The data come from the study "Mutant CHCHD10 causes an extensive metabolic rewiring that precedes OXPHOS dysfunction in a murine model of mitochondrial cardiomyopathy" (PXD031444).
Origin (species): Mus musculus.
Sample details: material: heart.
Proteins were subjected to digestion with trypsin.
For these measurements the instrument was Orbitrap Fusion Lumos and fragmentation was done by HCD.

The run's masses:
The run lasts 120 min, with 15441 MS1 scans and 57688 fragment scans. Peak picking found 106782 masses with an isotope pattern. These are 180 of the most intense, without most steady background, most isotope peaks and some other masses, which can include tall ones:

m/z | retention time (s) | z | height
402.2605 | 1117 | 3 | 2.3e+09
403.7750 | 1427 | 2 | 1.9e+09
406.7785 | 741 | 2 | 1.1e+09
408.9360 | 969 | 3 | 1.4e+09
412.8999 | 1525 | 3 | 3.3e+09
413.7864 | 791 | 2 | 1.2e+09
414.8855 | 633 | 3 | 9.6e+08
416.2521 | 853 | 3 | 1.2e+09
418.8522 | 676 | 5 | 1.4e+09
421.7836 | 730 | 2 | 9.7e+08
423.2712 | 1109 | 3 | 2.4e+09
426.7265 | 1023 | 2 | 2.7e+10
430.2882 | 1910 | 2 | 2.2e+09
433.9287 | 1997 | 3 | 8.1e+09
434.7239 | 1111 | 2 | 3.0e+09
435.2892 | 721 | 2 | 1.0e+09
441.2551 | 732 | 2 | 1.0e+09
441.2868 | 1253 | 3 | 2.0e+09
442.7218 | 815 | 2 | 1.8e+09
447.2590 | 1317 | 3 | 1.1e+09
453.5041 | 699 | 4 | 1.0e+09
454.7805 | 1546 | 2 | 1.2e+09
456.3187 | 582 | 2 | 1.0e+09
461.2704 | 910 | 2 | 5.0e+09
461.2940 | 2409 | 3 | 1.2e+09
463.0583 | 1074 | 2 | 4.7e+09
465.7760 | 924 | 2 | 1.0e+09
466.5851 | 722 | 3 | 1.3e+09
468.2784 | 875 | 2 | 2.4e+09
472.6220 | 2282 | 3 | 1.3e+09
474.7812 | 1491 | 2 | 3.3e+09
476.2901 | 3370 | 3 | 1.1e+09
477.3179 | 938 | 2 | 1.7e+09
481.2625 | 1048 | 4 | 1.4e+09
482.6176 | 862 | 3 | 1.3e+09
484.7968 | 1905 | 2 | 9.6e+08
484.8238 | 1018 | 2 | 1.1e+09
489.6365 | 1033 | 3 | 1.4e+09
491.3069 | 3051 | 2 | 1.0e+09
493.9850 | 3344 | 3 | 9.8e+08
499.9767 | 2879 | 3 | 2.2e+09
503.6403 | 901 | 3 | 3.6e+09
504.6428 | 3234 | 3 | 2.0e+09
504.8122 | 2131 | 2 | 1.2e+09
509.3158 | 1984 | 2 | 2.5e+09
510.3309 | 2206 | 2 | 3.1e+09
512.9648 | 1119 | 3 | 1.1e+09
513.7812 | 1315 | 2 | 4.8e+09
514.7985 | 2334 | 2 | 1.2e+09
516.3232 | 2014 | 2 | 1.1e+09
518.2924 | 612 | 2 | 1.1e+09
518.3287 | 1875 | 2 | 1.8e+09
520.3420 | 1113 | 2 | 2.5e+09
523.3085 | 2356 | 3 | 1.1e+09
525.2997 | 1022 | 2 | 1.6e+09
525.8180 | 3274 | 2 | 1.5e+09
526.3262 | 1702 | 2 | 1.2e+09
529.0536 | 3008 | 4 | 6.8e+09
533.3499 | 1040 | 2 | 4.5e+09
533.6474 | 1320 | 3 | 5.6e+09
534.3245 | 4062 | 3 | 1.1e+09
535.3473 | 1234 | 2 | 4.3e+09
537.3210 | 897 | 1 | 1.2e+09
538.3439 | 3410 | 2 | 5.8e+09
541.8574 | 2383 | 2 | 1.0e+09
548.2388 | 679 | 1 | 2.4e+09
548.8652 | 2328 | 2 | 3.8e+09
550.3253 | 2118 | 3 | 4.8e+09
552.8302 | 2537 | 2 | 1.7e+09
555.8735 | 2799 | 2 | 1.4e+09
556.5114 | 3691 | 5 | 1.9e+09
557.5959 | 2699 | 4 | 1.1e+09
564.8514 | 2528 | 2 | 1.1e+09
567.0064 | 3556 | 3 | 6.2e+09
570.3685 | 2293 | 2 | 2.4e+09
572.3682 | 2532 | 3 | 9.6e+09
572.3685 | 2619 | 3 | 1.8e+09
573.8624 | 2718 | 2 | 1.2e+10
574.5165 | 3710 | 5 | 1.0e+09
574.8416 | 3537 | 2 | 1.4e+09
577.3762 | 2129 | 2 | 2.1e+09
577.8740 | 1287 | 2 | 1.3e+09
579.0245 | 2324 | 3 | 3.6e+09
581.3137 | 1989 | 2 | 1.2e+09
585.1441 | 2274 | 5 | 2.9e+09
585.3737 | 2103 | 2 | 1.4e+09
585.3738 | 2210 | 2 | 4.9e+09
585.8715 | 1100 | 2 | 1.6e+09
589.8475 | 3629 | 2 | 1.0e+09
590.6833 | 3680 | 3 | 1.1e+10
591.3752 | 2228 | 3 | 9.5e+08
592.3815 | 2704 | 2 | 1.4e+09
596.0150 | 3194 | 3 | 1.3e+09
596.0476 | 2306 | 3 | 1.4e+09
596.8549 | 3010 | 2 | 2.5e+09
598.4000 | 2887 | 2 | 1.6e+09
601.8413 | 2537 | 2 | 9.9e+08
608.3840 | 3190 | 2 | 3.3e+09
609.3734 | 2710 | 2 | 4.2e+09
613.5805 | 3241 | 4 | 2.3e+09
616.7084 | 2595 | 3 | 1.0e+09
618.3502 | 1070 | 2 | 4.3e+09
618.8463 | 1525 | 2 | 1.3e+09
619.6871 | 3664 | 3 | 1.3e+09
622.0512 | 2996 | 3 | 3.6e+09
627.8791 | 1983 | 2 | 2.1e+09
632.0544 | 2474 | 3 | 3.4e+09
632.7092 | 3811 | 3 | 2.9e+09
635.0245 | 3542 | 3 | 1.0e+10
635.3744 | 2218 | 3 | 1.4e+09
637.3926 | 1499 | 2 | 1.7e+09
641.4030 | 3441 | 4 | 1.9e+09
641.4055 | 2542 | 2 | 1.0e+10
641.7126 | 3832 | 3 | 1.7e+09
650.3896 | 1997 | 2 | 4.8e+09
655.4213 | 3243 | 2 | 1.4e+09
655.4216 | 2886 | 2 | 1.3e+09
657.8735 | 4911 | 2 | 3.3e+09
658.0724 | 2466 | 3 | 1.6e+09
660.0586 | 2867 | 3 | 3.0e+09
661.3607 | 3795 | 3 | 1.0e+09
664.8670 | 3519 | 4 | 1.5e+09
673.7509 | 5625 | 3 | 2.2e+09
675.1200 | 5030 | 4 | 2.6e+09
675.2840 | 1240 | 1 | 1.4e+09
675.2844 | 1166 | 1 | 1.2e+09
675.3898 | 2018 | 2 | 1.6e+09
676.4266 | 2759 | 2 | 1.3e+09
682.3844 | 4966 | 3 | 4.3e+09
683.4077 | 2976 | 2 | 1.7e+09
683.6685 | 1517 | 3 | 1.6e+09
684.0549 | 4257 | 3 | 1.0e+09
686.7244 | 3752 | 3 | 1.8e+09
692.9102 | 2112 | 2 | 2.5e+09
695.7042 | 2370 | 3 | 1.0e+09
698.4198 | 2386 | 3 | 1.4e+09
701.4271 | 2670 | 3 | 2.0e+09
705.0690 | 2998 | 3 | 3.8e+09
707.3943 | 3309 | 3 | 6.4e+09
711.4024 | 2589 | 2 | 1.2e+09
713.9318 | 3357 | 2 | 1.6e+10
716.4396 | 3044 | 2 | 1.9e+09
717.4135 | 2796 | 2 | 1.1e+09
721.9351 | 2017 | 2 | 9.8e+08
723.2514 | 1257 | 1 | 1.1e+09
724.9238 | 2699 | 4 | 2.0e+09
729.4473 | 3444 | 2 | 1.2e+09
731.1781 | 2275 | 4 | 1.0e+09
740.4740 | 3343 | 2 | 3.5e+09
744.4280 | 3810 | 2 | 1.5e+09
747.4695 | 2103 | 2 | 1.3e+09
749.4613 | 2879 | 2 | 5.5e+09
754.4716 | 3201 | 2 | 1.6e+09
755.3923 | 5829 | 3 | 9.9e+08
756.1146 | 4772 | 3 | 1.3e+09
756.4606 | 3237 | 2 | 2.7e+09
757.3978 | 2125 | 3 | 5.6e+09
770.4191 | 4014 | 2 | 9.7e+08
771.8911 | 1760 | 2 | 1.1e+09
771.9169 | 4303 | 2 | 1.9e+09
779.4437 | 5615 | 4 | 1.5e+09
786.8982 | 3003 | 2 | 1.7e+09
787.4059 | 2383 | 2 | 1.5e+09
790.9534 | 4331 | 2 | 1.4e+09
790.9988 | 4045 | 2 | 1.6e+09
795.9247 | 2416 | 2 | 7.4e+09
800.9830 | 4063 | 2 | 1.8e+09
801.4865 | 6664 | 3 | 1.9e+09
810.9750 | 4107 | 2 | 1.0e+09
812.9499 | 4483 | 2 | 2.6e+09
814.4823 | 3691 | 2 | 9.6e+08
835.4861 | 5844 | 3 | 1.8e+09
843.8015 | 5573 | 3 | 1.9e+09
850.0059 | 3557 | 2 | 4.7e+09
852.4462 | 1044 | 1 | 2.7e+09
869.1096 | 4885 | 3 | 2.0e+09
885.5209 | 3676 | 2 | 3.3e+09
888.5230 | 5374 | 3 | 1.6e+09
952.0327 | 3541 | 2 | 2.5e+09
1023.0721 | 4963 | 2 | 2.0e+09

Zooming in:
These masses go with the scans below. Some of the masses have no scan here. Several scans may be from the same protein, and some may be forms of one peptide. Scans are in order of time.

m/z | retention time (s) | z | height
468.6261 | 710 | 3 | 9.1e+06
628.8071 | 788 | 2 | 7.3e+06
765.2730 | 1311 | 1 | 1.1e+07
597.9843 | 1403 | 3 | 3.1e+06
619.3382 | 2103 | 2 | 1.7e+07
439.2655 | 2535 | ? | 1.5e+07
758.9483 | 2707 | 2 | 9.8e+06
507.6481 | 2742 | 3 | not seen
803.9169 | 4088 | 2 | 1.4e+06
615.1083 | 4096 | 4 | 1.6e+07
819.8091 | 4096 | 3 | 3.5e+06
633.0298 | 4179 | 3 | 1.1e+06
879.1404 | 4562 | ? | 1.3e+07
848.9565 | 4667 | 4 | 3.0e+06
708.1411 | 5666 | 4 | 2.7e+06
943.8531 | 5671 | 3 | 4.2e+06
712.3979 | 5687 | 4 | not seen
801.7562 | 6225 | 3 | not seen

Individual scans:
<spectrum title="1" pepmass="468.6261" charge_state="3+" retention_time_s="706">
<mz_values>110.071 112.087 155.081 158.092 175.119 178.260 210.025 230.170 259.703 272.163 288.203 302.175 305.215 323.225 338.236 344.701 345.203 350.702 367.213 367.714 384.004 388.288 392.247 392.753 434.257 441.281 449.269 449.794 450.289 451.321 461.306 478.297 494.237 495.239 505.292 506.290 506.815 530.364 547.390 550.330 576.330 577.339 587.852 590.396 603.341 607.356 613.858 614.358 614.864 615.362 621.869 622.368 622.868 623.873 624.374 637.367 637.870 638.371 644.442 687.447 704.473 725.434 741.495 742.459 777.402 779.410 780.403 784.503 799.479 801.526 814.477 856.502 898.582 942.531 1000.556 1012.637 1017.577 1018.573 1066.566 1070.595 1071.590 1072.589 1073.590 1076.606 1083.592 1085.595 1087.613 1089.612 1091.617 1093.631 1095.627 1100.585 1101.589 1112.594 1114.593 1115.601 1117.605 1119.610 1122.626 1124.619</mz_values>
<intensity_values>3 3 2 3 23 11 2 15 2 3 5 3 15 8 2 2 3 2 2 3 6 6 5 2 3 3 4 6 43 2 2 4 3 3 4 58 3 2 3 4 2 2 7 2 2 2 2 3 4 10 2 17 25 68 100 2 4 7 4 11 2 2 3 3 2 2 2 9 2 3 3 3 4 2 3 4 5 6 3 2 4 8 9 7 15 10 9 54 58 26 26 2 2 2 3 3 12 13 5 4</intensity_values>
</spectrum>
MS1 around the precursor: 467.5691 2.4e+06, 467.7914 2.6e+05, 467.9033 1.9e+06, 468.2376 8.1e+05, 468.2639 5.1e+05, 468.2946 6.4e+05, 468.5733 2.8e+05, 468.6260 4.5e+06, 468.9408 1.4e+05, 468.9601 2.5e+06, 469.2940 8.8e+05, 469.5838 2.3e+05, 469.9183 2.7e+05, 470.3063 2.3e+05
Proposed sequence: [TMTpro]-SGGPPPK[TMTpro]R [near certain]
Protein: RNA binding motif protein, X-linked-like-1 (Rbmxl1, Q91VM5) (or a close relative)
Peak assignments:
| m/z | ion |
|---|---|
| 112.09 | imm(R-NH3) |
| 158.09 | y1-NH3 |
| 175.12 | y1 |
| 305.22 | tag ion |
| 392.25 | b1 |
| 392.75 | y4-NH3++ |
| 441.28 | y5-NH3++ |
| 449.27 | b2 |
| 449.79 | y5++ |
| 506.29 | b3 |
| 506.82 | y7++ |
| 590.40 | y2-NH3 |
| 603.34 | b4 |
| 687.45 | y3-NH3 |
| 704.47 | y3 |
| 784.50 | y4-NH3 |
| 801.53 | y4 |
| 898.58 | y5 |

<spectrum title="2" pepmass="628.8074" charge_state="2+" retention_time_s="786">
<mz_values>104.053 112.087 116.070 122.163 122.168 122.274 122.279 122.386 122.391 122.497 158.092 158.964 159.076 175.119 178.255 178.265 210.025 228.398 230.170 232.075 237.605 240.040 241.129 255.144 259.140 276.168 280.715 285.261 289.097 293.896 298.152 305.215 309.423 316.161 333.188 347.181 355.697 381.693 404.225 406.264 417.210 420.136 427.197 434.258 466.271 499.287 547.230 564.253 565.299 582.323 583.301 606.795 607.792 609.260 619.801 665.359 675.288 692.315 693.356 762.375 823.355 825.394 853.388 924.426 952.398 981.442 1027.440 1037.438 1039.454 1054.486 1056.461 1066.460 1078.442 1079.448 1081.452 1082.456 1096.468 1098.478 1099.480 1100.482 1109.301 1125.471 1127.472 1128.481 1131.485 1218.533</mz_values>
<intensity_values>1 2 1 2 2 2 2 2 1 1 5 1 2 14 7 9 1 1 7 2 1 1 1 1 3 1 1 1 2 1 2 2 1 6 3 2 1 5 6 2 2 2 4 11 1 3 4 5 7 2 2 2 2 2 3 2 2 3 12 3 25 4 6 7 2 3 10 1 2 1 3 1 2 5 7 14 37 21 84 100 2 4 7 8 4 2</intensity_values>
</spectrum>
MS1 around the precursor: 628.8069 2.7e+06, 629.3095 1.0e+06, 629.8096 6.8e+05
Proposed sequence: [TMTpro]-EMQC[Carbamidomethyl]AGTR [near certain]
Protein: Complement factor I (Cfi, Q61129)
Peak assignments:
| m/z | ion |
|---|---|
| 104.05 | imm(M) |
| 112.09 | imm(R-NH3) |
| 158.09 | y1-NH3 |
| 175.12 | y1 |
| 259.14 | y2-NH3 |
| 276.17 | y2 |
| 289.10 | int C[Carbamidomethyl]AG |
| 305.22 | tag ion |
| 316.16 | y3-NH3 |
| 333.19 | y3 |
| 404.23 | y4 |
| 406.26 | a1 |
| 420.14 | int MQC[Carbamidomethyl] |
| 434.26 | b1 |
| 547.23 | y5-NH3 |
| 564.25 | y5 |
| 565.30 | b2 |
| 619.80 | precursor-H2O++ |
| 665.36 | a3 |
| 675.29 | y6-NH3 |
| 692.32 | y6 |
| 693.36 | b3 |
| 823.36 | y7 |
| 825.39 | a4 |
| 853.39 | b4 |
| 924.43 | b5 |
| 981.44 | b6 |

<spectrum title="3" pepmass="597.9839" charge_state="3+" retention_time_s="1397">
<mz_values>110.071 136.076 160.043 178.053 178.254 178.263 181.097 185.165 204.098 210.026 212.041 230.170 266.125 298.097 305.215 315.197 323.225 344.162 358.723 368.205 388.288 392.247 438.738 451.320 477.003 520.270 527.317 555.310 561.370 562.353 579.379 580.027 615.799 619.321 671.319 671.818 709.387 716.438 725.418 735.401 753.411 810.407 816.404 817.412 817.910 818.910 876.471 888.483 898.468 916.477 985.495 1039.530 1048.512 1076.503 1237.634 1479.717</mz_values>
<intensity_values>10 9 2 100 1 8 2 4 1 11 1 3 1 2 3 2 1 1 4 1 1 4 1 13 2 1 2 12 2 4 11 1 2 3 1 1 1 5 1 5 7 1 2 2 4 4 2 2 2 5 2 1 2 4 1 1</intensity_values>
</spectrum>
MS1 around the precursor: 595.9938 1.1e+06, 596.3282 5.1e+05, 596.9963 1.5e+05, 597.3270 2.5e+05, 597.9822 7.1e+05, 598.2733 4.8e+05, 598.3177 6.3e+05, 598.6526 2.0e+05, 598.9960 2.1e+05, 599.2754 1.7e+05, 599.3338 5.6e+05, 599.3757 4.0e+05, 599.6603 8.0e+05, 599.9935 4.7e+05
Proposed sequence: [TMTpro]-SYPTYC[Carbamidomethyl]HQK[TMTpro] [near certain]
Protein: Complement factor I (Cfi, Q61129)
Peak assignments:
| m/z | ion |
|---|---|
| 110.07 | imm(H) |
| 136.08 | imm(Y) |
| 305.22 | tag ion |
| 358.72 | y3++ |
| 392.25 | b1 |
| 438.74 | y4++ |
| 451.32 | y1 |
| 520.27 | y5++ |
| 527.32 | a2 |
| 555.31 | b2 |
| 561.37 | y2-H2O |
| 562.35 | y2-NH3 |
| 579.38 | y2 |
| 619.32 | y7++ |
| 671.32 | b8++ |
| 671.82 | b8++ iso1 |
| 716.44 | y3 |
| 725.42 | a4 |
| 735.40 | b4-H2O |
| 753.41 | b4 |
| 876.47 | y4 |
| 888.48 | a5 |
| 898.47 | b5-H2O |
| 916.48 | b5 |
| 1039.53 | y5 |
| 1048.51 | a6 |
| 1076.50 | b6 |
| 1237.63 | y7 |

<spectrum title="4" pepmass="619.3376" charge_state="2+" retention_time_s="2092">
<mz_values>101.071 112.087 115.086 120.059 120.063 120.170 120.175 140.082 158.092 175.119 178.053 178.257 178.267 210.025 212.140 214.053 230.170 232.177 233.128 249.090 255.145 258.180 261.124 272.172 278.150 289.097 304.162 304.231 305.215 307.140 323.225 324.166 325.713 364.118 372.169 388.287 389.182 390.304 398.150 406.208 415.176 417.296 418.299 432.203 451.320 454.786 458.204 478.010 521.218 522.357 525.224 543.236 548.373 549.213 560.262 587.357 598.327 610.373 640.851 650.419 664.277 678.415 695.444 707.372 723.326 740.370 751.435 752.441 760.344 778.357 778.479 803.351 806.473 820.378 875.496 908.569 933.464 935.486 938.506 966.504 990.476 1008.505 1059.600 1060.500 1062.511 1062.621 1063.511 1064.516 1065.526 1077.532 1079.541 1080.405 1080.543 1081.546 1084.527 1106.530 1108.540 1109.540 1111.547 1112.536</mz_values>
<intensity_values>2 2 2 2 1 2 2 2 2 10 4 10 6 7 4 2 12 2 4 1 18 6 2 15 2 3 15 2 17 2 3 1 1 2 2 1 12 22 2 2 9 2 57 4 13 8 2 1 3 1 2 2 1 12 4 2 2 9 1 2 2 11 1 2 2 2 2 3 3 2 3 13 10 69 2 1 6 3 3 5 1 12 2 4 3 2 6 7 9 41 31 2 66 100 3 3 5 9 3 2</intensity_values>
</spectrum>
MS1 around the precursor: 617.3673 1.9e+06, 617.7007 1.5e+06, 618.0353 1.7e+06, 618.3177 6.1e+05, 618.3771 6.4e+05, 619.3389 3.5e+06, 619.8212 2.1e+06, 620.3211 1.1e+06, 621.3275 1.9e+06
Proposed sequence: [TMTpro]-LPYQC[Carbamidomethyl]PR [near certain]
Protein: Complement factor I (Cfi, Q61129)
Peak assignments:
| m/z | ion |
|---|---|
| 101.07 | imm(Q) |
| 112.09 | imm(R-NH3) |
| 158.09 | y1-NH3 |
| 175.12 | y1 |
| 255.15 | y2-NH3 |
| 272.17 | y2 |
| 305.22 | tag ion |
| 389.18 | int PYQ |
| 390.30 | a1 |
| 415.18 | y3-NH3 |
| 418.30 | b1 |
| 432.20 | y3 |
| 543.24 | y4-NH3 |
| 549.21 | int PYQC[Carbamidomethyl] |
| 560.26 | y4 |
| 650.42 | a3 |
| 678.42 | b3 |
| 723.33 | y5 |
| 778.48 | a4 |
| 803.35 | y6-NH3 |
| 806.47 | b4 |
| 820.38 | y6 |
| 938.51 | a5 |
| 966.50 | b5 |

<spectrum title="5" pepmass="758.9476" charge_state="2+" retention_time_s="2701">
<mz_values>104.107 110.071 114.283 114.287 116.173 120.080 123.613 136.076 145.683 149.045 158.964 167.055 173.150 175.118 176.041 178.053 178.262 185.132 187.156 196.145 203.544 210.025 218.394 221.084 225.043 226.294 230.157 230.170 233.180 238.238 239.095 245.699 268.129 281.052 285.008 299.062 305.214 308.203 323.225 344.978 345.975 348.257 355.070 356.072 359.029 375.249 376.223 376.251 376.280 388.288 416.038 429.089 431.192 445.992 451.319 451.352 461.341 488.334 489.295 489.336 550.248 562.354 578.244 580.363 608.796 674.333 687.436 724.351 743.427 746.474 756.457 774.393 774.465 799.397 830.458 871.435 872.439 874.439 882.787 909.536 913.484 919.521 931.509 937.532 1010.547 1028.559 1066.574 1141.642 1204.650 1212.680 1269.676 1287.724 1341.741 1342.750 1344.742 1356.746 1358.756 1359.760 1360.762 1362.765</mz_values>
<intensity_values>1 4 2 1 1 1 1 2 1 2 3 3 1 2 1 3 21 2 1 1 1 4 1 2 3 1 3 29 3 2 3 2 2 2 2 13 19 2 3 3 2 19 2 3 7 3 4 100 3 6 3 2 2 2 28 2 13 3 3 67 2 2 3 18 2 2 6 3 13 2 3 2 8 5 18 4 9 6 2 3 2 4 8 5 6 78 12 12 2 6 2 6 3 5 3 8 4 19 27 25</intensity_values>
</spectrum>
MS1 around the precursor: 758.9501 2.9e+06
Proposed sequence: [TMTpro]-ALPTSYEK[TMTpro] [near certain]
Protein: Complement component C9 (C9, P06683)
Peak assignments:
| m/z | ion |
|---|---|
| 136.08 | imm(Y) |
| 305.21 | tag ion |
| 348.26 | a1 |
| 376.25 | b1 |
| 451.32 | y1 |
| 461.34 | a2 |
| 489.34 | b2 |
| 562.35 | y2-H2O |
| 578.24 | int PTSYE |
| 580.36 | y2 |
| 687.44 | b4 |
| 743.43 | y3 |
| 746.47 | a5 |
| 756.46 | b5-H2O |
| 774.47 | b5 |
| 830.46 | y4 |
| 909.54 | a6 |
| 919.52 | b6-H2O |
| 931.51 | y5 |
| 937.53 | b6 |
| 1010.55 | y6-H2O |
| 1028.56 | y6 |
| 1066.57 | b7 |
| 1141.64 | y7 |

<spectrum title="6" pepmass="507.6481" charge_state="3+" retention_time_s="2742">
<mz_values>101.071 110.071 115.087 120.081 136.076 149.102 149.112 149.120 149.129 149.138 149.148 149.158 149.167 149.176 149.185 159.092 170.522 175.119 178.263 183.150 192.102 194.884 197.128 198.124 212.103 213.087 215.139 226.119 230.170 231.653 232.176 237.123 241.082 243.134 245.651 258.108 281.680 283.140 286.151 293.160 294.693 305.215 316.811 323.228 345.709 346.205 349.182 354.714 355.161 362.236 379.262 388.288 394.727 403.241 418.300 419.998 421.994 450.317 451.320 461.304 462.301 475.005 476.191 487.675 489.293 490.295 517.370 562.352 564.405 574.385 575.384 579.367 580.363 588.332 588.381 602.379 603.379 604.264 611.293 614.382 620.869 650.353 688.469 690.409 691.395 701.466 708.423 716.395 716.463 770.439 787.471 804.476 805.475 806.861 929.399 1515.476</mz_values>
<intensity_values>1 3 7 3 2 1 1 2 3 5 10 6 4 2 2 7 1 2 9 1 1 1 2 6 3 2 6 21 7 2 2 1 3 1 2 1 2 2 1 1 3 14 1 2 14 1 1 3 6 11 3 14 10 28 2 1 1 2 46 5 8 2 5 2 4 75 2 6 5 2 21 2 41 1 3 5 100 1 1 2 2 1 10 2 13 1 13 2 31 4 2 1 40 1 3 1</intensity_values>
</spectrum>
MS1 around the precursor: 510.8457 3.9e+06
Proposed sequence: [TMTpro]-GQLLPQEK[TMTpro] [near certain]
Protein: Immunoglobulin heavy constant mu (Ighm, P01872)
Peak assignments:
| m/z | ion |
|---|---|
| 101.07 | imm(Q) |
| 198.12 | int PQ-CO |
| 226.12 | int PQ |
| 258.11 | int QE |
| 281.68 | y2-H2O++ |
| 305.22 | tag ion |
| 345.71 | y3-H2O++ |
| 346.21 | y3-NH3++ |
| 354.71 | y3++ |
| 355.16 | int PQE |
| 362.24 | b1 |
| 394.73 | y4-NH3++ |
| 403.24 | y4++ |
| 451.32 | y1 |
| 462.30 | a2 |
| 490.30 | b2 |
| 562.35 | y2-H2O |
| 575.38 | a3 |
| 580.36 | y2 |
| 603.38 | b3 |
| 688.47 | a4 |
| 690.41 | y3-H2O |
| 691.40 | y3-NH3 |
| 708.42 | y3 |
| 716.46 | b4 |
| 787.47 | y4-H2O |
| 805.48 | y4 |

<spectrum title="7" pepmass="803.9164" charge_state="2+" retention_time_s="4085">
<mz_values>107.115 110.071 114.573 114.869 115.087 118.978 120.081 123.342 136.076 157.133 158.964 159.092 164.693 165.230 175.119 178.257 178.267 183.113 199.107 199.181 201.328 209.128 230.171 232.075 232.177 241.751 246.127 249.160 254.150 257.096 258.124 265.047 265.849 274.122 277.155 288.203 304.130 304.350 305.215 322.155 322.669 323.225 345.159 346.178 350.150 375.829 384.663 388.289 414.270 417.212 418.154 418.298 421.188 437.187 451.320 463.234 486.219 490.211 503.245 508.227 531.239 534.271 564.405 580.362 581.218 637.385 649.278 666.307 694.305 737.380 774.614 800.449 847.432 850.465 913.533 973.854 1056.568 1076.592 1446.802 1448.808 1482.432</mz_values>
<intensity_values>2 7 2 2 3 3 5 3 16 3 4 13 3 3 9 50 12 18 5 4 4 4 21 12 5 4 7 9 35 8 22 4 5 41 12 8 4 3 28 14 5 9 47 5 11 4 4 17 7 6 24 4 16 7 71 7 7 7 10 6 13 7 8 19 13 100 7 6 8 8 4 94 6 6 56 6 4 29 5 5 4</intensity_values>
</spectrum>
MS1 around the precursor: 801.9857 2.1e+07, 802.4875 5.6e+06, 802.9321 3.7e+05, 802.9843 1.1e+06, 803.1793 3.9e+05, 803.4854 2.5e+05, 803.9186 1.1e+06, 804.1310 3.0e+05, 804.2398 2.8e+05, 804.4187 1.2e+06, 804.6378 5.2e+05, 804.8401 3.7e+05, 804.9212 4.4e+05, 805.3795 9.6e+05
Proposed sequence: LC[Carbamidomethyl]AWYLYGEK[TMTpro] [near certain]
Protein: Malonyl-CoA decarboxylase, mitochondrial (Mlycd, Q99J39)
Peak assignments:
| m/z | ion |
|---|---|
| 136.08 | imm(Y) |
| 159.09 | imm(W) |
| 232.08 | int C[Carbamidomethyl]A |
| 246.13 | a2 |
| 249.16 | int YL-CO |
| 258.12 | int AW |
| 274.12 | b2 |
| 277.16 | int YL |
| 305.22 | tag ion |
| 322.16 | int WY-CO |
| 345.16 | b3 |
| 350.15 | int WY |
| 418.15 | int C[Carbamidomethyl]AW |
| 421.19 | int AWY |
| 451.32 | y1 |
| 463.23 | int WYL |
| 503.25 | a4 |
| 531.24 | b4 |
| 534.27 | int AWYL |
| 580.36 | y2 |
| 581.22 | int C[Carbamidomethyl]AWY |
| 637.39 | y3 |
| 666.31 | a5 |
| 694.31 | b5 |
| 800.45 | y4 |
| 913.53 | y5 |
| 1076.59 | y6 |

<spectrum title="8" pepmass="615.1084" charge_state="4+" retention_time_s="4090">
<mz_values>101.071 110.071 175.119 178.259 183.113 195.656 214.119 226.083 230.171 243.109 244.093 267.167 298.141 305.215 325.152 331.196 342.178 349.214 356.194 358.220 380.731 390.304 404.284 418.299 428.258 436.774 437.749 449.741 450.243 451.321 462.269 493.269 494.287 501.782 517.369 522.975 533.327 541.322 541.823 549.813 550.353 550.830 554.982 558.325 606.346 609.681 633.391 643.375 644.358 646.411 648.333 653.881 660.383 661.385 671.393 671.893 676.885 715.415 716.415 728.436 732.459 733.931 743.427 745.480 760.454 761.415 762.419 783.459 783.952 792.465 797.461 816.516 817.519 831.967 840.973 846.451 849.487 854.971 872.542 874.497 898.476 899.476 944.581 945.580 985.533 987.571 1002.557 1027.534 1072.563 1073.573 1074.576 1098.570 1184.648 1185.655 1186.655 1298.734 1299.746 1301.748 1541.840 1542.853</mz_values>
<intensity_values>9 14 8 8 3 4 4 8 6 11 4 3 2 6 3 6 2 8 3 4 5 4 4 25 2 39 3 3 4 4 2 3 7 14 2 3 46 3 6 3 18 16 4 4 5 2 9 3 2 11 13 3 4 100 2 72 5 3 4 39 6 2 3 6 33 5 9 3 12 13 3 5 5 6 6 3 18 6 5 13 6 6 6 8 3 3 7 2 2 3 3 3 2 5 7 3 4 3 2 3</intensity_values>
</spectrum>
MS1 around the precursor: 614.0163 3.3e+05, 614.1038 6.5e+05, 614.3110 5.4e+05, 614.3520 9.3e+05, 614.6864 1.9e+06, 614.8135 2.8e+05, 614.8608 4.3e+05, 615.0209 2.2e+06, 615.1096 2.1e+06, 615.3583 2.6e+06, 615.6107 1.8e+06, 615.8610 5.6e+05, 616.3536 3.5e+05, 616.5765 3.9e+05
Proposed sequence: [TMTpro]-IDQVNQLLELDHQK[TMTpro]R [near certain]
Protein: COP9 signalosome complex subunit 2 (Cops2, P61202)
Peak assignments:
| m/z | ion |
|---|---|
| 101.07 | imm(Q) |
| 110.07 | imm(H) |
| 175.12 | y1 |
| 214.12 | int VN |
| 243.11 | int NQ |
| 244.09 | int DQ |
| 305.22 | tag ion |
| 342.18 | int QVN |
| 356.19 | int NQL |
| 390.30 | a1 |
| 418.30 | b1 |
| 428.26 | y4-NH3++ |
| 436.77 | y4++ |
| 494.29 | y5++ |
| 533.33 | b2 |
| 541.82 | y6-H2O++ |
| 550.83 | y6++ |
| 606.35 | y7-H2O++ |
| 633.39 | a3 |
| 643.38 | b3-H2O |
| 644.36 | b3-NH3 |
| 661.39 | b3 |
| 671.89 | y8++ |
| 728.44 | y9++ |
| 732.46 | a4 |
| 743.43 | b4-NH3 |
| 760.45 | b4 |
| 783.46 | y10-H2O++ |
| 783.95 | y10-NH3++ |
| 792.47 | y10++ |
| 840.97 | y11-NH3++ |
| 849.49 | y11++ |
| 872.54 | y4 |
| 874.50 | b5 |
| 985.53 | b6-NH3 |
| 987.57 | y5 |
| 1002.56 | b6 |

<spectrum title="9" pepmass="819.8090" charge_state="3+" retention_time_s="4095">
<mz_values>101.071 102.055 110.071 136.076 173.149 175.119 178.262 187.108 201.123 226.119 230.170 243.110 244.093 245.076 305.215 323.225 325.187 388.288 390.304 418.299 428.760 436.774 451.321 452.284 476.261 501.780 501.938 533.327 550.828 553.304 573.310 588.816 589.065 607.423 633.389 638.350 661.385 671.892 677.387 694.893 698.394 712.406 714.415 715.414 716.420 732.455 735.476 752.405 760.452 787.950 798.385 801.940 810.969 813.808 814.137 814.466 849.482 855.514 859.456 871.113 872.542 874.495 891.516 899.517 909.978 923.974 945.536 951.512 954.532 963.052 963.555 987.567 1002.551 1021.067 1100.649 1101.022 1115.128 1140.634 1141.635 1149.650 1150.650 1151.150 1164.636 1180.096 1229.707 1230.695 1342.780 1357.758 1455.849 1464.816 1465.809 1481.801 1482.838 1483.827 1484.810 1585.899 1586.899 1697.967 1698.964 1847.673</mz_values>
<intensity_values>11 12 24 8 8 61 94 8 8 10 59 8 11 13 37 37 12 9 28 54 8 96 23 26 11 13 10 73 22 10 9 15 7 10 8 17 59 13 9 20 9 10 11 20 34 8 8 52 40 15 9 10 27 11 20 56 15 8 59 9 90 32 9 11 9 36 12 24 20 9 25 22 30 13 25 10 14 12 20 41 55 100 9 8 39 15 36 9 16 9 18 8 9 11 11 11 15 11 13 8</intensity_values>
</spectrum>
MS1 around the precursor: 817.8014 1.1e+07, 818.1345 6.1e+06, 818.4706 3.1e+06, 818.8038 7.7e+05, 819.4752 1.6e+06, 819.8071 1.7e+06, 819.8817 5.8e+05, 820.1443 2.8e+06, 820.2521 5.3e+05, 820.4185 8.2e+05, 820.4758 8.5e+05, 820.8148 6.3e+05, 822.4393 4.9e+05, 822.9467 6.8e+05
Same neutral mass as scan 8, at another charge and at about the same time. Recurring here: scan 8's b6, y1, y4, y4++, y5, y6++, y8++ and y11++.
Proposed sequence: [TMTpro]-IDQVNQLLELDHQK[TMTpro]R [near certain]
Protein: COP9 signalosome complex subunit 2 (Cops2, P61202)
Peak assignments:
| m/z | ion |
|---|---|
| 101.07 | imm(Q) |
| 102.06 | imm(E) |
| 110.07 | imm(H) |
| 175.12 | y1 |
| 305.22 | tag ion |
| 390.30 | a1 |
| 418.30 | b1 |
| 436.77 | y4++ |
| 533.33 | b2 |
| 550.83 | y6++ |
| 607.42 | y2 |
| 633.39 | a3 |
| 661.39 | b3 |
| 671.89 | y8++ |
| 732.46 | a4 |
| 735.48 | y3 |
| 760.45 | b4 |
| 813.81 | precursor-H2O+++ |
| 814.14 | precursor-NH3+++ |
| 814.47 | precursor-NH3+++ iso1 |
| 849.48 | y11++ |
| 855.51 | y4-NH3 |
| 872.54 | y4 |
| 874.50 | b5 |
| 954.53 | y13-NH3++ |
| 963.05 | y13++ |
| 987.57 | y5 |
| 1002.55 | b6 |
| 1100.65 | y6 |
| 1229.71 | y7 |
| 1342.78 | y8 |
| 1357.76 | b9 |
| 1455.85 | y9 |
| 1697.97 | y11 |
| 1698.96 | y11 iso1 |

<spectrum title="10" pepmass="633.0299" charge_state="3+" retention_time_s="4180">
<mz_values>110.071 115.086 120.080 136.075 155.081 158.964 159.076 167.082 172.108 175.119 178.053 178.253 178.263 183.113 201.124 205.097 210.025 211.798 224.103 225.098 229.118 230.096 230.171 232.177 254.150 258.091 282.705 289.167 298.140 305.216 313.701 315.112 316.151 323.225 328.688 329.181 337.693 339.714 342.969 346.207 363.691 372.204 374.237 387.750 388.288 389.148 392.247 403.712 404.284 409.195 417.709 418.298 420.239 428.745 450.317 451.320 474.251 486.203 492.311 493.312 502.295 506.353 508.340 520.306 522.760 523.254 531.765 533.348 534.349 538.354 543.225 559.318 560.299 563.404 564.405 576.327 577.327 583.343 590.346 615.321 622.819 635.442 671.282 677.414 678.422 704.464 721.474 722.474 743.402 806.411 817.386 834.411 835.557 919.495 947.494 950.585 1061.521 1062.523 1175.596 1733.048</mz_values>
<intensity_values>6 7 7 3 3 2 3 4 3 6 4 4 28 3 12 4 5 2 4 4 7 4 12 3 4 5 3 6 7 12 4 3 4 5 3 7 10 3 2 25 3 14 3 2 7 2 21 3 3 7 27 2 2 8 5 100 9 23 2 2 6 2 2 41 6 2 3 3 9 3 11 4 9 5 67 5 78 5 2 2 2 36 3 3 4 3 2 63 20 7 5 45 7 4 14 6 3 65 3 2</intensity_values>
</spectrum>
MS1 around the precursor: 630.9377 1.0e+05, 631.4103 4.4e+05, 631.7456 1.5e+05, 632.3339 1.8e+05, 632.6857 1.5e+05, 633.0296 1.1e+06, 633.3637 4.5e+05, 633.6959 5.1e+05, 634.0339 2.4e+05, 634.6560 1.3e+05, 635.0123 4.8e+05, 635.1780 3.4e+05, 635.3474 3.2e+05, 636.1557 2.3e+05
Proposed sequence: [TMTpro]-SQGPC[Carbamidomethyl]LDISALK[TMTpro] [near certain]
Protein: Formin-like protein 1 (Fmnl1, Q9JL26)
Peak assignments:
| m/z | ion |
|---|---|
| 155.08 | int GP |
| 159.08 | int SA |
| 183.11 | int IS-H2O |
| 201.12 | int IS |
| 229.12 | int LD |
| 230.10 | int PC[Carbamidomethyl]-CO |
| 258.09 | int PC[Carbamidomethyl] |
| 282.71 | y2++ |
| 298.14 | int DIS-H2O |
| 305.22 | tag ion |
| 315.11 | int GPC[Carbamidomethyl] |
| 316.15 | int DIS |
| 389.15 | int C[Carbamidomethyl]LD |
| 392.25 | b1 |
| 451.32 | y1 |
| 486.20 | int PC[Carbamidomethyl]LD |
| 492.31 | a2 |
| 502.30 | b2-H2O |
| 520.31 | b2 |
| 559.32 | b3-H2O |
| 560.30 | b3-NH3 |
| 564.41 | y2 |
| 577.33 | b3 |
| 635.44 | y3 |
| 704.46 | y4-H2O |
| 722.47 | y4 |
| 806.41 | a5 |
| 817.39 | b5-NH3 |
| 834.41 | b5 |
| 835.56 | y5 |
| 919.50 | a6 |
| 947.49 | b6 |
| 950.59 | y6 |
| 1062.52 | b7 |
| 1175.60 | b8 |

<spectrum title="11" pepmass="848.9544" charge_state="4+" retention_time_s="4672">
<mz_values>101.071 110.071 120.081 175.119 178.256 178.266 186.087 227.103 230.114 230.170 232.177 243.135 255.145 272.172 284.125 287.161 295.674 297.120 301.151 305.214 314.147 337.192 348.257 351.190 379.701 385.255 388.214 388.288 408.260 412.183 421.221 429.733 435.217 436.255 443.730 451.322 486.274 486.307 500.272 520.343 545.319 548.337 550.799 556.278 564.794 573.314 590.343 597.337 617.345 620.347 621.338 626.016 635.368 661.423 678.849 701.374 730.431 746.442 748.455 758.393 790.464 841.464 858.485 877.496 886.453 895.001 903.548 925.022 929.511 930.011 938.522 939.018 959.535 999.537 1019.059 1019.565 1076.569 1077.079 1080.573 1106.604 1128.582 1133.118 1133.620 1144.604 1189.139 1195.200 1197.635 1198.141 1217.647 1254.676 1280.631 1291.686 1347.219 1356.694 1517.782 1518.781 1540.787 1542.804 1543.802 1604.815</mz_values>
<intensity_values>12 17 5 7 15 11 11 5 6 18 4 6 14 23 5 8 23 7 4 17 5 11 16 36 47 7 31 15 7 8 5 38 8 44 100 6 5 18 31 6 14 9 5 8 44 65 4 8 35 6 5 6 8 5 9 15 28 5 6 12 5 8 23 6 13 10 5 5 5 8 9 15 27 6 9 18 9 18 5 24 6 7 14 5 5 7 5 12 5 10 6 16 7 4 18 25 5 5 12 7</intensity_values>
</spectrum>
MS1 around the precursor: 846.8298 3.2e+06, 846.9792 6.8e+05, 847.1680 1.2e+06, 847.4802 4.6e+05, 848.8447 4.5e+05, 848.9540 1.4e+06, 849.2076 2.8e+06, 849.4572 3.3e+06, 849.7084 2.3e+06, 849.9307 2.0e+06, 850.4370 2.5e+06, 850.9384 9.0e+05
Proposed sequence: [TMTpro]-MHQGQLEIDK[TMTpro]SPEGQFTQLMTLPR [near certain]
Protein: Phosphatidate cytidylyltransferase, mitochondrial (Tamm41, Q3TUH1)
Peak assignments:
| m/z | ion |
|---|---|
| 101.07 | imm(Q) |
| 110.07 | imm(H) |
| 120.08 | imm(F) |
| 175.12 | y1 |
| 186.09 | int QG |
| 227.10 | int PE |
| 230.11 | int TQ |
| 243.14 | int LE |
| 255.15 | y2-NH3 |
| 272.17 | y2 |
| 284.13 | int PEG |
| 287.16 | b2++ |
| 305.21 | tag ion |
| 314.15 | int QGQ |
| 351.19 | b3++ |
| 379.70 | b4++ |
| 385.26 | y3 |
| 408.26 | a1 |
| 412.18 | int PEGQ |
| 435.22 | b5-NH3++ |
| 436.26 | b1 |
| 443.73 | b5++ |
| 486.31 | y4 |
| 500.27 | b6++ |
| 520.34 | int K[TMTpro]S |
| 545.32 | a2 |
| 548.34 | int DK[TMTpro] |
| 556.28 | b7-NH3++ |
| 564.79 | b7++ |
| 573.31 | b2 |
| 617.35 | y5 |
| 621.34 | b8++ |
| 626.02 | b11+++ |
| 635.37 | int DK[TMTpro]S |
| 661.42 | int IDK[TMTpro] |
| 678.85 | b9++ |
| 701.37 | b3 |
| 730.43 | y6 |
| 746.44 | int K[TMTpro]SPE |
| 748.46 | int IDK[TMTpro]S |
| 758.39 | b4 |
| 790.46 | int EIDK[TMTpro] |
| 841.46 | y7-NH3 |
| 858.49 | y7 |
| 886.45 | b5 |
| 895.00 | b10++ |
| 929.51 | b11-H2O++ |
| 930.01 | b11-NH3++ |
| 938.52 | b11++ |
| 939.02 | b11++ iso1 |
| 959.54 | y8 |
| 999.54 | b6 |
| 1019.06 | y15++ |
| 1019.57 | y15++ iso1 |
| 1076.57 | y16++ |
| 1077.08 | y16++ iso1 |
| 1106.60 | y9 |
| 1128.58 | b7 |
| 1133.12 | y17++ |
| 1133.62 | y17++ iso1 |
| 1197.64 | y18++ |
| 1198.14 | y18++ iso1 |
| 1217.65 | b16++ |
| 1291.69 | y11 |
| 1356.69 | b9 |
| 1517.78 | y13 |
| 1518.78 | y13 iso1 |
| 1604.82 | y14 |

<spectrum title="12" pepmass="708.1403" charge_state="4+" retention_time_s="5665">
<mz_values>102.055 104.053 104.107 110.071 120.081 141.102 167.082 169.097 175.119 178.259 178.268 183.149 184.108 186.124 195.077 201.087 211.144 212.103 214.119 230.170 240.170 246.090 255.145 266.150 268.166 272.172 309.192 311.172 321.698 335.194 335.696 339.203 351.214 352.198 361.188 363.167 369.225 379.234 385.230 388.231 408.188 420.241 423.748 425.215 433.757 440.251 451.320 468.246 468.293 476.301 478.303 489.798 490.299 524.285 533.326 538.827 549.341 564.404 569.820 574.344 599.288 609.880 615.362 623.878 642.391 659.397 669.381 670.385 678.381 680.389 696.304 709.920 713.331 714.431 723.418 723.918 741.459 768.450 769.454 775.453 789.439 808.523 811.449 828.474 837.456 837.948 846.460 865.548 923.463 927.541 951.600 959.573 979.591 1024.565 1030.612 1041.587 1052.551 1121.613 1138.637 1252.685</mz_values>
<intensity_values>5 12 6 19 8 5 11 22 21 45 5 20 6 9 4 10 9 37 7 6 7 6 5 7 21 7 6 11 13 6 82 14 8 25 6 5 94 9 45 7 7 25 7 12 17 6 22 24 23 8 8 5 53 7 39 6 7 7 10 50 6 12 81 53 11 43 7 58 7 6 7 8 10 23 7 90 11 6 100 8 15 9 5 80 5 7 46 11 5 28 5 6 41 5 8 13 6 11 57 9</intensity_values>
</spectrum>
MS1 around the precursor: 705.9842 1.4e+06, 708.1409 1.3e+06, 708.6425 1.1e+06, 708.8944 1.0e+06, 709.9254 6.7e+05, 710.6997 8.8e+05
Proposed sequence: [TMTpro]-DLHVPIPAVAEMNPNVNVFVPPR [near certain]
Protein: Immunoglobulin heavy constant mu (Ighm, P01872)
Peak assignments:
| m/z | ion |
|---|---|
| 102.06 | imm(E) |
| 104.05 | imm(M) |
| 110.07 | imm(H) |
| 120.08 | imm(F) |
| 141.10 | int PA-CO |
| 169.10 | int PA |
| 175.12 | y1 |
| 183.15 | int PI-CO |
| 184.11 | int NP-CO |
| 186.12 | int NV-CO |
| 201.09 | int AE |
| 211.14 | int PI |
| 212.10 | int NP |
| 214.12 | int NV |
| 246.09 | int MN |
| 255.15 | y2-NH3 |
| 268.17 | int PAV |
| 272.17 | y2 |
| 311.17 | int PNV |
| 335.70 | b3++ |
| 339.20 | int PAVA |
| 351.21 | y3-H2O |
| 352.20 | y3-NH3 |
| 361.19 | int NVF |
| 369.23 | y3 |
| 379.23 | int PIPA |
| 385.23 | b4++ |
| 420.24 | b1 |
| 425.22 | int NPNV |
| 433.76 | b5++ |
| 468.25 | int PAVAE |
| 468.29 | y4 |
| 478.30 | int PIPAV |
| 490.30 | b6++ |
| 524.29 | int PNVNV |
| 533.33 | b2 |
| 538.83 | b7++ |
| 549.34 | int PIPAVA |
| 569.82 | y10++ |
| 574.34 | b8++ |
| 599.29 | int PAVAEM |
| 615.36 | y5 |
| 623.88 | b9++ |
| 642.39 | a3 |
| 659.40 | b10++ |
| 670.39 | b3 |
| 714.43 | y6 |
| 723.92 | b11++ |
| 741.46 | a4 |
| 769.45 | b4 |
| 789.44 | b12++ |
| 811.45 | y7-NH3 |
| 828.47 | y7 |
| 837.46 | b13-H2O++ |
| 837.95 | b13-NH3++ |
| 846.46 | b13++ |
| 927.54 | y8 |
| 951.60 | a6 |
| 979.59 | b6 |
| 1024.57 | y9-NH3 |
| 1041.59 | y9 |
| 1121.61 | y10-NH3 |
| 1138.64 | y10 |
| 1252.69 | y11 |
Another precursor seems to contribute: [TMTpro]-VEIEAIAVQGPFIK[TMTpro] (3+, m/z 708.10): y1 451.32, y2 564.40, b4 775.45, y4 808.52, y5 865.55, b6 959.57, b7 1030.61

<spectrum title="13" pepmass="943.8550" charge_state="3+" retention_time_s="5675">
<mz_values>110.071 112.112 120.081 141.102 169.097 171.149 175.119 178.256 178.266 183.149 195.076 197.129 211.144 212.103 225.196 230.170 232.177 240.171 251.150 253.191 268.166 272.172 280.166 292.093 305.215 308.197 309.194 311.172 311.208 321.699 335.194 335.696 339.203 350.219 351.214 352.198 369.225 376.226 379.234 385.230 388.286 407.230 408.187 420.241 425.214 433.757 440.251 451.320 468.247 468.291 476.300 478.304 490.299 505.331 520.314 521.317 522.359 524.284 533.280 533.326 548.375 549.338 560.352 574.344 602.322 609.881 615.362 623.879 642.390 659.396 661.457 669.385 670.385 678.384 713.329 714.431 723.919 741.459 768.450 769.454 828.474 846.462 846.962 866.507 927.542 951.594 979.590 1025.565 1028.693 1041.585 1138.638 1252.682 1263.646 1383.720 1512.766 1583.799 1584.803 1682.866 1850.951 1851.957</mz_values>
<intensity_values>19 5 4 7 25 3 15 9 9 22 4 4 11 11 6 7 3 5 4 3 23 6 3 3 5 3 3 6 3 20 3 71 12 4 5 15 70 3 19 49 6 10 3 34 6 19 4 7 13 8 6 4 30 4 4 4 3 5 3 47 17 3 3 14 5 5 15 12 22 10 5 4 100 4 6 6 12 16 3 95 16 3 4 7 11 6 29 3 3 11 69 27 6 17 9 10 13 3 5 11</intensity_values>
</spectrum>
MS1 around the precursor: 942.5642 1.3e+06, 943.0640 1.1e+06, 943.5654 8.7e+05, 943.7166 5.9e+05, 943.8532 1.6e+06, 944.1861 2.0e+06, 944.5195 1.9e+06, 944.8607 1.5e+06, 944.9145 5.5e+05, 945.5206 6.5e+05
The same neutral mass as scan 12, at another charge and at about the same time. Shared peaks include that scan's y4, y5, y6, y7, y8, y9, y10 and y11.
Proposed sequence: [TMTpro]-DLHVPIPAVAEMNPNVNVFVPPR [near certain]
Protein: Immunoglobulin heavy constant mu (Ighm, P01872)
Peak assignments:
| m/z | ion |
|---|---|
| 110.07 | imm(H) |
| 120.08 | imm(F) |
| 141.10 | int PA-CO |
| 169.10 | int PA |
| 175.12 | y1 |
| 183.15 | int PI-CO |
| 197.13 | int VP |
| 211.14 | int PI |
| 212.10 | int NP |
| 251.15 | int LH |
| 268.17 | int PAV |
| 272.17 | y2 |
| 305.22 | tag ion |
| 308.20 | int PIP |
| 311.17 | int PNV |
| 335.70 | b3++ |
| 339.20 | int PAVA |
| 350.22 | int LHV |
| 351.21 | y3-H2O |
| 352.20 | y3-NH3 |
| 369.23 | y3 |
| 376.23 | b4-H2O++ |
| 379.23 | int PIPA |
| 385.23 | b4++ |
| 420.24 | b1 |
| 425.21 | int NPNV |
| 433.76 | b5++ |
| 468.25 | int PAVAE |
| 468.29 | y4 |
| 478.30 | int PIPAV |
| 490.30 | b6++ |
| 505.33 | a2 |
| 524.28 | int PNVNV |
| 533.33 | b2 |
| 549.34 | int PIPAVA |
| 574.34 | b8++ |
| 615.36 | y5 |
| 623.88 | b9++ |
| 642.39 | a3 |
| 659.40 | b10++ |
| 670.39 | b3 |
| 714.43 | y6 |
| 723.92 | b11++ |
| 741.46 | a4 |
| 769.45 | b4 |
| 828.47 | y7 |
| 846.46 | b13++ |
| 846.96 | b13++ iso1 |
| 866.51 | b5 |
| 927.54 | y8 |
| 951.59 | a6 |
| 979.59 | b6 |
| 1041.59 | y9 |
| 1138.64 | y10 |
| 1252.68 | y11 |
| 1383.72 | y12 |
| 1512.77 | y13 |
| 1583.80 | y14 |
| 1584.80 | y14 iso1 |
| 1682.87 | y15 |
| 1850.95 | y17 |
| 1851.96 | y17 iso1 |

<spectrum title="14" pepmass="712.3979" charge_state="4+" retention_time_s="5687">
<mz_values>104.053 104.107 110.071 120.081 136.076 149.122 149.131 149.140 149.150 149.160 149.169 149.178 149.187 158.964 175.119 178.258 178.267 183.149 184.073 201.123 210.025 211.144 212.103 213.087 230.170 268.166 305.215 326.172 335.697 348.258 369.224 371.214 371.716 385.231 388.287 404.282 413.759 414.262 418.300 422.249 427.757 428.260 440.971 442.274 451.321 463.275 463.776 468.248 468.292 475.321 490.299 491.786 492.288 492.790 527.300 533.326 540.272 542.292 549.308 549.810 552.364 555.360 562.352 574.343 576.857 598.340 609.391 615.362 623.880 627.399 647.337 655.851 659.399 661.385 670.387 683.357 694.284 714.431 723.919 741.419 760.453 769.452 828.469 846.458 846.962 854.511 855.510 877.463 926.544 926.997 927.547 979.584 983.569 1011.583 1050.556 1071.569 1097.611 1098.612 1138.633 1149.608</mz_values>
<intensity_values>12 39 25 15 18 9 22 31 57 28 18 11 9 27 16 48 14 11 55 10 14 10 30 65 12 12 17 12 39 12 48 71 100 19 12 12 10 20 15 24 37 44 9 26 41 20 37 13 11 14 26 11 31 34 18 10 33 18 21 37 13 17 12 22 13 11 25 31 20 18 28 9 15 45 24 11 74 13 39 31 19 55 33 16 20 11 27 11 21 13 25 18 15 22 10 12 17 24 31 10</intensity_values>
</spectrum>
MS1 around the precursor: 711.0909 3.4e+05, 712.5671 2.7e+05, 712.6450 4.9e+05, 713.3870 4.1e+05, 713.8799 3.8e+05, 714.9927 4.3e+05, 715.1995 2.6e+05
Proposed sequence: [TMTpro]-DLHVPIPAVAEM[Oxidation]NPNVNVFVPPR selected as M+1 [likely]
Protein: Immunoglobulin heavy constant mu (Ighm, P01872), if the peptide is right
Peak assignments:
| m/z | ion |
|---|---|
| 104.05 | imm(M) |
| 110.07 | imm(H) |
| 120.08 | imm(F) |
| 175.12 | y1 |
| 268.17 | int PAV |
| 305.22 | tag ion |
| 335.70 | b3++ |
| 369.22 | y3 |
| 385.23 | b4++ |
| 468.25 | int PAVAE |
| 468.29 | y4 |
| 490.30 | b6++ |
| 533.33 | b2 |
| 574.34 | b8++ |
| 598.34 | y5-NH3 |
| 615.36 | y5 |
| 623.88 | b9++ |
| 659.40 | b10++ |
| 670.39 | b3 |
| 714.43 | y6 |
| 723.92 | b11++ |
| 769.45 | b4 |
| 828.47 | y7 |
| 927.55 | y8 |
| 979.58 | b6 |
| 1138.63 | y10 |

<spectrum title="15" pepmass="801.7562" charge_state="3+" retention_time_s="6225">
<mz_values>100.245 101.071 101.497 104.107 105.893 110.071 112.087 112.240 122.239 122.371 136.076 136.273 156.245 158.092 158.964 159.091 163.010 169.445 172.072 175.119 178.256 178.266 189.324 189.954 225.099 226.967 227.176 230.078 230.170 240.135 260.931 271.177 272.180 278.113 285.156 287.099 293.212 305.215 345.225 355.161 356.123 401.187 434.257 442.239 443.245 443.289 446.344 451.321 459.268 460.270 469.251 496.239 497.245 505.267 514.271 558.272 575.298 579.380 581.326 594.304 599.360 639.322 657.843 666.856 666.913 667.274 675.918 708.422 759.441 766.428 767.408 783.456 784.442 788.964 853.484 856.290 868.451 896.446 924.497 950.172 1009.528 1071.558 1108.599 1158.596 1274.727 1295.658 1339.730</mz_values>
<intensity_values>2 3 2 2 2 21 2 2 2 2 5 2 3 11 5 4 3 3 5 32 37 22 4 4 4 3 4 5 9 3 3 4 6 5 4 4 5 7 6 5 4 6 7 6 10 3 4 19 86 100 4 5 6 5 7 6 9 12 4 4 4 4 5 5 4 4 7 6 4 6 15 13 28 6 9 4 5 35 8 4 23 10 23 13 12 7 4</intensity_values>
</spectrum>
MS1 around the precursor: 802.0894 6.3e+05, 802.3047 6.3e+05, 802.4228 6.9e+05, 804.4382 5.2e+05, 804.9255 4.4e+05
Proposed sequence: [TMTpro]-EFWEIVHSFTDEQK[TMTpro] [near certain]
Protein: Ubiquitin-protein ligase E3A (Ube3a, O08759)
Peak assignments:
| m/z | ion |
|---|---|
| 101.07 | imm(Q) |
| 110.07 | imm(H) |
| 159.09 | imm(W) |
| 305.22 | tag ion |
| 434.26 | b1 |
| 451.32 | y1 |
| 579.38 | y2 |
| 581.33 | b2 |
| 639.32 | y8-H2O++ |
| 657.84 | b8-H2O++ |
| 666.86 | b8++ |
| 708.42 | y3 |
| 767.41 | b3 |
| 868.45 | a4 |
| 896.45 | b4 |
| 924.50 | y5 |
| 1009.53 | b5 |
| 1071.56 | y6 |
| 1108.60 | b6 |
| 1158.60 | y7 |
| 1295.66 | y8 |

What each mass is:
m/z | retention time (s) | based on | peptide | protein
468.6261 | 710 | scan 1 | [TMTpro]-SGGPPPK[TMTpro]R | Rbmxl1 (or a close relative)
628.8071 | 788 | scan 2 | [TMTpro]-EMQC[Carbamidomethyl]AGTR | Cfi
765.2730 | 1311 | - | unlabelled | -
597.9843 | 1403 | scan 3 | [TMTpro]-SYPTYC[Carbamidomethyl]HQK[TMTpro] | Cfi
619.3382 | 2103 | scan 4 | [TMTpro]-LPYQC[Carbamidomethyl]PR | Cfi
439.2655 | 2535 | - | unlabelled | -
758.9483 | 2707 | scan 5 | [TMTpro]-ALPTSYEK[TMTpro] | C9
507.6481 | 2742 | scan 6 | [TMTpro]-GQLLPQEK[TMTpro] | Ighm
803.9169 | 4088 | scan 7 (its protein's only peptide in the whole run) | LC[Carbamidomethyl]AWYLYGEK[TMTpro] | Mlycd (rests on one peptide)
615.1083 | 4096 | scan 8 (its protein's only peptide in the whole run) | [TMTpro]-IDQVNQLLELDHQK[TMTpro]R | Cops2 (rests on one peptide)
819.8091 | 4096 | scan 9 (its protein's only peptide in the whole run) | [TMTpro]-IDQVNQLLELDHQK[TMTpro]R | Cops2 (rests on one peptide)
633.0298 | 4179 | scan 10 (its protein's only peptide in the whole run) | [TMTpro]-SQGPC[Carbamidomethyl]LDISALK[TMTpro] | Fmnl1 (rests on one peptide)
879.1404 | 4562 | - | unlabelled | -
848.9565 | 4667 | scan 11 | [TMTpro]-MHQGQLEIDK[TMTpro]SPEGQFTQLMTLPR | Tamm41
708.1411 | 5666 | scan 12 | [TMTpro]-DLHVPIPAVAEMNPNVNVFVPPR | Ighm
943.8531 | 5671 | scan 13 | [TMTpro]-DLHVPIPAVAEMNPNVNVFVPPR | Ighm
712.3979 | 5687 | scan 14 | [TMTpro]-DLHVPIPAVAEM[Oxidation]NPNVNVFVPPR selected as M+1 (uncertain) | Ighm, if the peptide is right
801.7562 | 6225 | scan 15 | [TMTpro]-EFWEIVHSFTDEQK[TMTpro] | Ube3a

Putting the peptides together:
- Scans 2, 3 and 4: 3 peptides of Complement factor I (Cfi, Q61129). These scans cover residues 66-72, 84-92 and 527-534 of its 603 residues.
- Scans 6, 12 and 13: 2 peptides of Immunoglobulin heavy constant mu (Ighm, P01872). These scans cover residues 98-120 and 370-377 of its 454 residues. Scan 14 may belong here too.